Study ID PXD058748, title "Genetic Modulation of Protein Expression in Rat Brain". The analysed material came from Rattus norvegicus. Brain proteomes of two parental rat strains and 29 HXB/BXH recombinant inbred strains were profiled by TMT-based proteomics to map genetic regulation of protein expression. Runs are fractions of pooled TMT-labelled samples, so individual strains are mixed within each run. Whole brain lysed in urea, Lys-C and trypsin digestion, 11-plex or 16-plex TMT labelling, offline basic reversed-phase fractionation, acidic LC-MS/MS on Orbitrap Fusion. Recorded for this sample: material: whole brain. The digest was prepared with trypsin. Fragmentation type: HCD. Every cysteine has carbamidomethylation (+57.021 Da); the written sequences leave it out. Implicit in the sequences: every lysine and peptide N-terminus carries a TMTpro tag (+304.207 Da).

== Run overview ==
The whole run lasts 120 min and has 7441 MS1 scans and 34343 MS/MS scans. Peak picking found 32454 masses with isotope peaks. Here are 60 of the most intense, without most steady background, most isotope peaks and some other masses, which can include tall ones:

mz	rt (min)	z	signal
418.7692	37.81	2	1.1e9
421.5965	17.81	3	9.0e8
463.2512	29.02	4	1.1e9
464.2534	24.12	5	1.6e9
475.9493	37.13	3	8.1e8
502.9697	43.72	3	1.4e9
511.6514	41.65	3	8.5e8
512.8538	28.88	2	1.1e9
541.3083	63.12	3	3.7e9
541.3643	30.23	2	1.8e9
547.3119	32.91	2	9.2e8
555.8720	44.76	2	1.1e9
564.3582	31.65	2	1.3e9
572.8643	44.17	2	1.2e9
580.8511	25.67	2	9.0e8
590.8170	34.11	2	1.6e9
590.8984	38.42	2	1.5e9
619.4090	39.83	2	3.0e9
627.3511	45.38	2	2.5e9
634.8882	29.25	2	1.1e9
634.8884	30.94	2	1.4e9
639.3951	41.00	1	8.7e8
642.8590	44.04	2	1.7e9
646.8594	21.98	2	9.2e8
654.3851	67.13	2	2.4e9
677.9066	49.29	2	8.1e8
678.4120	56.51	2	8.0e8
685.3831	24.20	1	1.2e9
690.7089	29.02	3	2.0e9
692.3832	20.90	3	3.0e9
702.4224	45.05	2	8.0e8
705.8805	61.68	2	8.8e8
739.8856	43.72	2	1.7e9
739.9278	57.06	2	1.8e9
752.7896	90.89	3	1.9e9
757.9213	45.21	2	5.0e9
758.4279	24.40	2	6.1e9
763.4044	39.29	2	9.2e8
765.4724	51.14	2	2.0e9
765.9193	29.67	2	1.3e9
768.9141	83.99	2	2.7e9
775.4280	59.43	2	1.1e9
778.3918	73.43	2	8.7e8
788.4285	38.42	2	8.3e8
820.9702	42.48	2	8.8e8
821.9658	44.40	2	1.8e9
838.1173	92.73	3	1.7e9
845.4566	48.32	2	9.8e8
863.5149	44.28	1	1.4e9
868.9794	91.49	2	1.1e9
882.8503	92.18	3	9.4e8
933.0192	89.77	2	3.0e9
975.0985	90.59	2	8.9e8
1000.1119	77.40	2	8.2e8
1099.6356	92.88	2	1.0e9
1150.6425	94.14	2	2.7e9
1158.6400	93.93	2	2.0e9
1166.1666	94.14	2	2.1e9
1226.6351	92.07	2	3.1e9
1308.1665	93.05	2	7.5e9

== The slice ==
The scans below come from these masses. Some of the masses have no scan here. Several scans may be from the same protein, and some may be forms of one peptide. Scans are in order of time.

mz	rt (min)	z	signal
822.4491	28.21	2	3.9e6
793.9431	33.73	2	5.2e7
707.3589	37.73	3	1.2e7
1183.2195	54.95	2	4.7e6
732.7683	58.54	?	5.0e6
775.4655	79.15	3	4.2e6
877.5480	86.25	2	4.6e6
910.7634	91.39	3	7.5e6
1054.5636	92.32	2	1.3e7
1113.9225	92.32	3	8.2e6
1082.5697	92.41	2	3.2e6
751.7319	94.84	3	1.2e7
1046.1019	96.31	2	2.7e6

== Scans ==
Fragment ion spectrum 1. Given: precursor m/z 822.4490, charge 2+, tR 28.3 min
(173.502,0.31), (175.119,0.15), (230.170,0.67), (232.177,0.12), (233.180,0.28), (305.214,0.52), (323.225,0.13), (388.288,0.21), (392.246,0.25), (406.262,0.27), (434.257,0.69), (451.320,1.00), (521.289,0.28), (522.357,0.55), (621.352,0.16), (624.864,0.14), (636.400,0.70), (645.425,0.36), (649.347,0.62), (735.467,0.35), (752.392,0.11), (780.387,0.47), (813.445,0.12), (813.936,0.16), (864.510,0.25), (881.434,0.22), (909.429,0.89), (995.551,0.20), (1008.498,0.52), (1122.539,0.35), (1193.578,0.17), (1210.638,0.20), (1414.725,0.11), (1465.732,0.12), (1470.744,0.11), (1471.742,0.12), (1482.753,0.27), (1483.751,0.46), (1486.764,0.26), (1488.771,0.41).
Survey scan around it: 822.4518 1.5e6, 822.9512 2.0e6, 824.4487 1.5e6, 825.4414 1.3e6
Interpreted peaks: 305.21: intact tag, 406.26: a1, 434.26: b1, 451.32: y1, 521.29: b2, 522.36: y2, 621.35: a3, 636.40: y3, 649.35: b3, 735.47: y4, 752.39: a4, 780.39: b4, 813.45: precursor-18^2+, 813.94: precursor-17^2+, 864.51: y5, 881.43: a5, 909.43: b5, 995.55: y6, 1008.50: b6, 1122.54: b7, 1193.58: b8, 1210.64: y8
Assignment: ESQMEVNAK
Reliability: 99%
Source protein: Leucine zipper putative tumor suppressor 1 (Lzts1, Q8CFC9)

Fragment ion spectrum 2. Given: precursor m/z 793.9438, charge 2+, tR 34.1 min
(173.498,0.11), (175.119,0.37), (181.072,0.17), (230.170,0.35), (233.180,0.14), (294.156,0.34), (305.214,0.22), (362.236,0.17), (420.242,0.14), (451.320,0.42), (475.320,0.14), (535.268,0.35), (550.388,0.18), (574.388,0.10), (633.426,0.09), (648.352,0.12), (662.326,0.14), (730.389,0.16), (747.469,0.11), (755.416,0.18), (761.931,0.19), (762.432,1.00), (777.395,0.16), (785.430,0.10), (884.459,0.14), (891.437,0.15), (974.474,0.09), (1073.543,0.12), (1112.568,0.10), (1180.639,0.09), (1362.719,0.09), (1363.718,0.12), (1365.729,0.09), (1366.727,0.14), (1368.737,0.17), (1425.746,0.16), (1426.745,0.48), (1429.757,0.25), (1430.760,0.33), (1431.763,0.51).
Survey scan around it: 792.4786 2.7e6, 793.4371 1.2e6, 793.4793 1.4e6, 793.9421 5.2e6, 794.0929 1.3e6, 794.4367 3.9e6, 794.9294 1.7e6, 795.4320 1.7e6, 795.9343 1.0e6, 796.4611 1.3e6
Interpreted peaks: 175.12: y1, 305.21: intact tag, 362.24: b1, 475.32: b2, 574.39: b3, 755.42: y7, 785.43: precursor-17^2+, 884.46: y8, 1112.57: y10
Assignment: GIVEESVTGVHR
Reliability: 99%
Source protein: Adenosylhomocysteinase-like 2 (Ahcyl2, A0A8I6ABA9)

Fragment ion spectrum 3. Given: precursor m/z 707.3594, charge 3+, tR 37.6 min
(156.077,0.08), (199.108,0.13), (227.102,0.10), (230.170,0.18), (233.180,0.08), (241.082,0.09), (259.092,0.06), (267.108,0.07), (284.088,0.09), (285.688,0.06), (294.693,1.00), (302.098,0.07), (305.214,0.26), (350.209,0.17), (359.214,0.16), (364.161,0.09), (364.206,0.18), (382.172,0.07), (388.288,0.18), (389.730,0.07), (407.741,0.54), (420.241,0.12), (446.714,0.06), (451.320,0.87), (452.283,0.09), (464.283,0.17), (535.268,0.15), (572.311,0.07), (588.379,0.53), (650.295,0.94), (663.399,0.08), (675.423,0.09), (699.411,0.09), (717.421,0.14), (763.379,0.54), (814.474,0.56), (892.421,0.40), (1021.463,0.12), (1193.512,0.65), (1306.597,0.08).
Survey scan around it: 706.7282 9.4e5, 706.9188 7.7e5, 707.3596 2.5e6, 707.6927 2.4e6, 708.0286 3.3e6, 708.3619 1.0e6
Interpreted peaks: 199.11: int PE-28, 227.10: int PE, 241.08: int EE-18, 259.09: int EE, 267.11: int EH, 284.09: int EGD-18, 294.69: y2^2+, 302.10: int EGD, 305.21: intact tag, 350.21: y3-18^2+, 359.21: y3^2+, 364.16: int PEH, 407.74: y4^2+, 420.24: b1, 451.32: y1, 464.28: y5^2+, 535.27: b2, 588.38: y2, 650.30: b3, 699.41: y3-18, 717.42: y3, 763.38: b4, 814.47: y4, 892.42: b5, 1021.46: b6, 1193.51: b8, 1306.60: b9
Assignment: DDDIEEGDLPEHK
Reliability: 99%
Source protein: LRP chaperone MESD (Mesd, Q5U2R7)

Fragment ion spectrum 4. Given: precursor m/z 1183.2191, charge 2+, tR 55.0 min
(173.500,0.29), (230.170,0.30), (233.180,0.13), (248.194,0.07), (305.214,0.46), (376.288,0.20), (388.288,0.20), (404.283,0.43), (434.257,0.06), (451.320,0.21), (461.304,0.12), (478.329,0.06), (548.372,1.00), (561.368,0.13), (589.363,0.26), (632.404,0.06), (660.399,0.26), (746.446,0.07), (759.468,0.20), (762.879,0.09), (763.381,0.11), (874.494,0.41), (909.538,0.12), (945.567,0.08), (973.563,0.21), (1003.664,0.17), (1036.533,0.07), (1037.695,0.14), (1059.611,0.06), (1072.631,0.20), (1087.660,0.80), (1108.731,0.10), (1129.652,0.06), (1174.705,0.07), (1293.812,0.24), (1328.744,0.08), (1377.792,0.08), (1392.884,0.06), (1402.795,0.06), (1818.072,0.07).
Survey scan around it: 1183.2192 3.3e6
Interpreted peaks: 305.21: intact tag, 376.29: a1, 404.28: b1, 451.32: y1, 461.30: b2, 548.37: y2, 561.37: a3, 589.36: b3, 632.40: a4, 660.40: b4, 759.47: b5, 874.49: b6, 909.54: b13^2+, 945.57: a7, 973.56: b7, 1037.70: y4, 1072.63: b8, 1108.73: y5, 1129.65: b9, 1174.71: precursor-17^2+, 1293.81: y7, 1328.74: b11, 1392.88: y8, 1818.07: b13
Assignment: VGQAVDVVGQAGKPK
Reliability: 99%
Source protein: 26S proteasome non-ATPase regulatory subunit 2 (Psmd2, Q4FZT9)

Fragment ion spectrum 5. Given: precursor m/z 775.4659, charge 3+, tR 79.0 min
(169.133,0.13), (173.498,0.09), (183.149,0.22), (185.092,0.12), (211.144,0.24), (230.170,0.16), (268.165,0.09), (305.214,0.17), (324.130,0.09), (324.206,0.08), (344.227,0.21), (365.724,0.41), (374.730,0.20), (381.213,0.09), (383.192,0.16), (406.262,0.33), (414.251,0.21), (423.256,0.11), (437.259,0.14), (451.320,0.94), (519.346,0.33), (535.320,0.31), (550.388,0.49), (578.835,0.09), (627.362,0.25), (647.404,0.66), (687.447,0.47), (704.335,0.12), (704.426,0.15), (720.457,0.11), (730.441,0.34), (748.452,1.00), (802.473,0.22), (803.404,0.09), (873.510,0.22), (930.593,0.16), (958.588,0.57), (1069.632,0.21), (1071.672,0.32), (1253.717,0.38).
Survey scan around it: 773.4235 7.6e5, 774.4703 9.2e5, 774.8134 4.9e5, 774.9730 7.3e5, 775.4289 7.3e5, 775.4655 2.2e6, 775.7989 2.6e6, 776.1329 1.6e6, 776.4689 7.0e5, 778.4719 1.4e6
Interpreted peaks: 183.15: int PL-28, 185.09: int PS, 211.14: int PL, 268.17: int PVA, 305.21: intact tag, 324.13: int ADH, 344.23: y3^2+, 381.21: int PSPV, 383.19: int PVAD, 406.26: b1, 437.26: y5^2+, 451.32: y1, 519.35: b2, 535.32: y7^2+, 550.39: y2, 578.84: y8^2+, 627.36: y9^2+, 647.40: b3, 687.45: y3, 720.46: a4, 730.44: b4-18, 748.45: b4, 802.47: y4, 873.51: y5, 930.59: a6, 958.59: b6, 1069.63: y7, 1071.67: b7, 1253.72: y9
Assignment: TLQTPLLPSPVADHVK
Reliability: 99%
Source protein: Erythrocyte membrane protein band 4.1 like 4B (Epb41l4b, A0A0G2K3H4)

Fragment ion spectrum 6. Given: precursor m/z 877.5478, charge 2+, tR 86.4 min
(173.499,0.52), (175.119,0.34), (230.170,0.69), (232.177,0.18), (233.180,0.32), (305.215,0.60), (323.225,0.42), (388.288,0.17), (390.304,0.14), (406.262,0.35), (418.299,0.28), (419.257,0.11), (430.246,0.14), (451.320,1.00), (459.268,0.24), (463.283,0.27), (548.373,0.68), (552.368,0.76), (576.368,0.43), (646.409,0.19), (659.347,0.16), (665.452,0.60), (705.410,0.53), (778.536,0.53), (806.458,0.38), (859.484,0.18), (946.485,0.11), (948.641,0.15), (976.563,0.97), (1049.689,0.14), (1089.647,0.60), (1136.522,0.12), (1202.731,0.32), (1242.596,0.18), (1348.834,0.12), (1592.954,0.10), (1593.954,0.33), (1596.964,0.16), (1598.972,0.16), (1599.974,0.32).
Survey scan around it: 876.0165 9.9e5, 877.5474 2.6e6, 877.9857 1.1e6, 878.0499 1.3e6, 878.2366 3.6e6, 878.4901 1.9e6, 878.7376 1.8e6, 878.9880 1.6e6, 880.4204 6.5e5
Interpreted peaks: 305.22: intact tag, 406.26: b1, 451.32: y1, 463.28: b2, 548.37: a3, 552.37: y2, 576.37: b3, 646.41: y9^2+, 665.45: y3, 705.41: b4, 778.54: y4, 806.46: b5, 859.48: b6-18, 948.64: y6, 976.56: b7, 1049.69: y7, 1089.65: b8, 1202.73: b9, 1348.83: y10
Assignment: TGLETAVLLTK
Reliability: 99%
Source protein: Glycerophosphodiester phosphodiesterase domain containing 2 (Predicted), isoform CRA_a (Gdpd2, A6IQ87)

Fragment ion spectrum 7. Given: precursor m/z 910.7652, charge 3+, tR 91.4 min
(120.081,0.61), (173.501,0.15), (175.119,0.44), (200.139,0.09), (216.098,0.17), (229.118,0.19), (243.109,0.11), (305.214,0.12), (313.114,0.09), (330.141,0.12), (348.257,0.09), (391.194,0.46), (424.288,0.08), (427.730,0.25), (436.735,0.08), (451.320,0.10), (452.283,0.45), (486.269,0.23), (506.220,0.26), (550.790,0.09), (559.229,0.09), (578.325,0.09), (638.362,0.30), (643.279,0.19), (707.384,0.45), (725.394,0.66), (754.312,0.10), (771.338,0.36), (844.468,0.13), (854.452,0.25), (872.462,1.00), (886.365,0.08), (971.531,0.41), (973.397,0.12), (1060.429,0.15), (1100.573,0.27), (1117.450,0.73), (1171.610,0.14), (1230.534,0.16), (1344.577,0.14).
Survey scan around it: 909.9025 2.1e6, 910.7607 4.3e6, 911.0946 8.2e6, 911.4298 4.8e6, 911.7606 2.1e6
Interpreted peaks: 120.08: imm(F), 175.12: y1, 216.10: int SQ, 229.12: int VE, 243.11: int QN, 305.21: intact tag, 330.14: int SQN, 391.19: y3, 424.29: a1, 452.28: b1, 506.22: y4, 559.23: y10^2+, 638.36: b2, 643.28: y5, 707.38: b3-18, 725.39: b3, 754.31: y6-17, 771.34: y6, 844.47: a4, 854.45: b4-18, 872.46: b4, 886.37: y7, 971.53: b5, 973.40: y8, 1060.43: y9, 1100.57: b6, 1117.45: y10, 1171.61: b7, 1230.53: y11, 1344.58: y12
Assignment: FWSFVEASQNIGSSDQHDTDR
Reliability: 99%
Source protein: UDP-glucose:glycoprotein glucosyltransferase 1 (Uggt1, Q9JLA3)

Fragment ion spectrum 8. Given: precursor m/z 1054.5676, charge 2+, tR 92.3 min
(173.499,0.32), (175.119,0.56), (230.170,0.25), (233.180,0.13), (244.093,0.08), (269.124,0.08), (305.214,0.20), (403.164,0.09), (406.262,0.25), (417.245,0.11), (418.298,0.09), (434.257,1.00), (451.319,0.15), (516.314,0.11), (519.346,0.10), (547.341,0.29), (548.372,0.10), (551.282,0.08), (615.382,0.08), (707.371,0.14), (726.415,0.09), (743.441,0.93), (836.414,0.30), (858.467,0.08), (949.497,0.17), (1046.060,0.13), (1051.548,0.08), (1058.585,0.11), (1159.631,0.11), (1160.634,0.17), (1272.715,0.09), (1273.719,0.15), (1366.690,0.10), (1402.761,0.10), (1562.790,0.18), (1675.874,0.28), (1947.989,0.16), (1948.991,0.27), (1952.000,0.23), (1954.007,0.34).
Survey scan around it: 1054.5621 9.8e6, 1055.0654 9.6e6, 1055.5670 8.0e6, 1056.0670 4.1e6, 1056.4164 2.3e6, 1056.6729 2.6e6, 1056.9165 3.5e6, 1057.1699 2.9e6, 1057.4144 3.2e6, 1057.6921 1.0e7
Interpreted peaks: 175.12: y1, 244.09: int DQ, 305.21: intact tag, 403.16: int ICE, 406.26: a1, 417.25: y3, 434.26: b1, 516.31: y4, 519.35: a2, 547.34: b2, 615.38: y5, 707.37: b3, 726.42: y6-17, 743.44: y6, 836.41: b4, 858.47: y7, 949.50: b5, 1046.06: precursor-17^2+, 1058.59: y9, 1159.63: y10, 1272.72: y11
Assignment: EICELTSIDQVVLER
Reliability: 99%
Source protein: Unconventional myosin-Ib (Myo1b, Q05096)

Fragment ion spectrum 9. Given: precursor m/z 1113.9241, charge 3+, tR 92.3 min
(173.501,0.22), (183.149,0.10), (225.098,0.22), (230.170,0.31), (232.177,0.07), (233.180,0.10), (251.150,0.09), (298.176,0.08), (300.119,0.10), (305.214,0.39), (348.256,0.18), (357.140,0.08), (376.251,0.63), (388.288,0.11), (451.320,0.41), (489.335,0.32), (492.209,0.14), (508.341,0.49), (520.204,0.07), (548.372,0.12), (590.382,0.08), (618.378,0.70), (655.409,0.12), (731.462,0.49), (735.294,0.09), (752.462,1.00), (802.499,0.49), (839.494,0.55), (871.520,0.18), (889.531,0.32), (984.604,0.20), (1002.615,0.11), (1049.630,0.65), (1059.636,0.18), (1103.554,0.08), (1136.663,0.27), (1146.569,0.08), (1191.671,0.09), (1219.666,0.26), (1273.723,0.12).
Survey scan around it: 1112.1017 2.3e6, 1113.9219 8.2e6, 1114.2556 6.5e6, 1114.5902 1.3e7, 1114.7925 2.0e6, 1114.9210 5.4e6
Interpreted peaks: 225.10: int HS, 251.15: int IH, 298.18: int SPI, 300.12: int PSD, 305.21: intact tag, 348.26: a1, 357.14: int PSDG, 376.25: b1, 451.32: y1, 489.34: b2, 508.34: y2, 520.20: int PSDGY, 590.38: a3, 618.38: b3, 655.41: y3, 731.46: b4, 752.46: y4, 802.50: b5, 839.49: y5, 871.52: b6-18, 889.53: b6, 984.60: b7-18, 1002.62: b7, 1049.63: y7, 1059.64: b8, 1136.66: y8, 1191.67: a9, 1219.67: b9, 1273.72: y9
Assignment: ALELASLGCPSDGYTNIHSPISPFGK
Reliability: 99%
Source protein: Ras-specific guanine nucleotide-releasing factor 1 (Rasgrf1, P28818)

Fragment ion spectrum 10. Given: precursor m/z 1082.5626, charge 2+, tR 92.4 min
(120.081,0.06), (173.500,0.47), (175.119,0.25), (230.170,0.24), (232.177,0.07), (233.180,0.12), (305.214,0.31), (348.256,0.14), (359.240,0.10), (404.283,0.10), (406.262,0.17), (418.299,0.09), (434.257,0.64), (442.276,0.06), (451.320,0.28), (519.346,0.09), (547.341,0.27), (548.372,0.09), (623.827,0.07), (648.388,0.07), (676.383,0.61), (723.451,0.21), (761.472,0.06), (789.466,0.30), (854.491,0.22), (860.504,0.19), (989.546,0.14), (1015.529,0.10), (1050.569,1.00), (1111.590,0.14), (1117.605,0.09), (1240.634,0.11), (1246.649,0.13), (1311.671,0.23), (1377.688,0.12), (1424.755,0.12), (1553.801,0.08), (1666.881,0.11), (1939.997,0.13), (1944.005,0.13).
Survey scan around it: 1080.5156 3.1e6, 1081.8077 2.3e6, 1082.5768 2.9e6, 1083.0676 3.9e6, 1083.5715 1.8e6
Interpreted peaks: 175.12: y1, 305.21: intact tag, 359.24: y3, 406.26: a1, 434.26: b1, 442.28: y4-64, 519.35: a2, 547.34: b2, 648.39: a3, 676.38: b3, 723.45: y7-64, 761.47: a4, 789.47: b4, 854.49: y8-64, 860.50: b5, 989.55: b6, 1050.57: precursor-64^2+, 1111.59: y10-64, 1117.61: b7, 1240.63: y11-64, 1246.65: b8, 1311.67: y12-64, 1377.69: b9, 1424.76: y13-64, 1553.80: y14-64, 1666.88: y15-64
Assignment: EIEIAEQEMPALM[Oxidation]ALR
Reliability: 80%
Could also be: EIEIAEQEM[Oxidation]PALMALR [5%]
Source protein: Adenosylhomocysteinase-like 2 (Ahcyl2, A0A8I6ABA9)

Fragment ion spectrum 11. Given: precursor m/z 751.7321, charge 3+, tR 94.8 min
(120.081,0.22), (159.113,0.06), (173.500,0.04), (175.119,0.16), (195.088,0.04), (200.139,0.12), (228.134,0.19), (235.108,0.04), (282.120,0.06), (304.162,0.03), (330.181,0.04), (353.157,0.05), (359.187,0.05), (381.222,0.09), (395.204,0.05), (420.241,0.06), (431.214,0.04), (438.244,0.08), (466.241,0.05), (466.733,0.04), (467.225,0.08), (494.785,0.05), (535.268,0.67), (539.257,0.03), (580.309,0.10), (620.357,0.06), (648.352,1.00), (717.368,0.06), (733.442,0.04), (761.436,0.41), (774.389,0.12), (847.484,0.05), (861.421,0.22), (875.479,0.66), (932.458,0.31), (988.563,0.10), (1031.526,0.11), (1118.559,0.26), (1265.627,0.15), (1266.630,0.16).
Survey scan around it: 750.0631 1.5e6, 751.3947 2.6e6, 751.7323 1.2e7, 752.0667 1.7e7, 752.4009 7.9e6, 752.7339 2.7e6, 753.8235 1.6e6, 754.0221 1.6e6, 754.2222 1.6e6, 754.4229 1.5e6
Interpreted peaks: 120.08: imm(F), 175.12: y1, 195.09: int GH, 200.14: int IN-28, 228.13: int IN, 235.11: int FS, 282.12: int SGH, 304.16: y2, 353.16: int ASGH, 359.19: y5^2+, 395.20: int SGHL, 420.24: b1, 431.21: y7^2+, 466.73: y8^2+, 467.23: y3, 535.27: b2, 580.31: y4, 620.36: a3, 648.35: b3, 717.37: y5, 733.44: a4, 761.44: b4, 774.39: y6, 847.48: a5, 861.42: y7, 875.48: b5, 932.46: y8, 988.56: b6, 1031.53: y9, 1118.56: y10, 1265.63: y11, 1266.63: y11 M+1
Assignment: DDIINIFSVASGHLYER
Reliability: 99%
Source protein: UDP-glucose:glycoprotein glucosyltransferase 1 (Uggt1, Q9JLA3)

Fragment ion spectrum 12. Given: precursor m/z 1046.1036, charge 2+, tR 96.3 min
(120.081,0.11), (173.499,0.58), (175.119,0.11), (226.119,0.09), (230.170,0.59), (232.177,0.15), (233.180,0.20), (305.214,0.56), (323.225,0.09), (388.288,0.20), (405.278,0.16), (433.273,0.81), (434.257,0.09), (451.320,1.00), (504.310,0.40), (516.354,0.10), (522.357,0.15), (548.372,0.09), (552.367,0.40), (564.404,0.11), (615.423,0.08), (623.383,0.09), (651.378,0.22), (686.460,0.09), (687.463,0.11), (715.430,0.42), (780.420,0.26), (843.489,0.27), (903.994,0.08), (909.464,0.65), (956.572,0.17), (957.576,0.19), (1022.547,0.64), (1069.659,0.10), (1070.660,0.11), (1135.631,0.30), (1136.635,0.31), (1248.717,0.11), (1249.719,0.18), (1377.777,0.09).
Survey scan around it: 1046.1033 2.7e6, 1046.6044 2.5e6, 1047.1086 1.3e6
Interpreted peaks: 120.08: imm(F), 305.21: intact tag, 405.28: a1, 433.27: b1, 451.32: y1, 504.31: b2, 552.37: y2, 623.38: a3, 651.38: b3, 715.43: y3, 780.42: b4, 843.49: y4, 909.46: b5, 956.57: y5, 957.58: y5 M+1, 1022.55: b6, 1069.66: y6, 1070.66: y6 M+1, 1135.63: b7, 1136.64: b7 M+1, 1248.72: b8
Assignment: QAFEEIILQYTK
Reliability: 99%
Source protein: Autophagy-related protein 16-1 (Atg16l1, A0A0G2K9U6)

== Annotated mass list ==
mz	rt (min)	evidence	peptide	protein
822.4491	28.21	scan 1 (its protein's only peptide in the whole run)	ESQMEVNAK	Lzts1 (rests on one peptide)
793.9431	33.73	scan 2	GIVEESVTGVHR	Ahcyl2
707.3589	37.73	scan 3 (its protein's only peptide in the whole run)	DDDIEEGDLPEHK	Mesd (rests on one peptide)
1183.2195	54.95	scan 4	VGQAVDVVGQAGKPK	Psmd2
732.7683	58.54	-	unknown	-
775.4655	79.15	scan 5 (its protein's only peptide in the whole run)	TLQTPLLPSPVADHVK	Epb41l4b (rests on one peptide)
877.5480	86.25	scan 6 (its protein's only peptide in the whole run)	TGLETAVLLTK	Gdpd2 (rests on one peptide)
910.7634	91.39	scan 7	FWSFVEASQNIGSSDQHDTDR	Uggt1
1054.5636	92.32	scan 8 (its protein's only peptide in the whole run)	EICELTSIDQVVLER	Myo1b (rests on one peptide)
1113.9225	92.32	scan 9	ALELASLGCPSDGYTNIHSPISPFGK	Rasgrf1
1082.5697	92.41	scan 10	EIEIAEQEMPALM[Oxidation]ALR (site uncertain)	Ahcyl2
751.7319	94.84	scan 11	DDIINIFSVASGHLYER	Uggt1
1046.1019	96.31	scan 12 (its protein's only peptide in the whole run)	QAFEEIILQYTK	Atg16l1 (rests on one peptide)

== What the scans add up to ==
- Scans 2 and 10: 2 peptides of Adenosylhomocysteinase-like 2 (Ahcyl2, A0A8I6ABA9). These scans cover residues 238-253 and 369-380 of its 649 residues.
- Scans 7 and 11: 2 peptides of UDP-glucose:glycoprotein glucosyltransferase 1 (Uggt1, Q9JLA3). These scans cover residues 76-96 and 1253-1269 of its 1551 residues.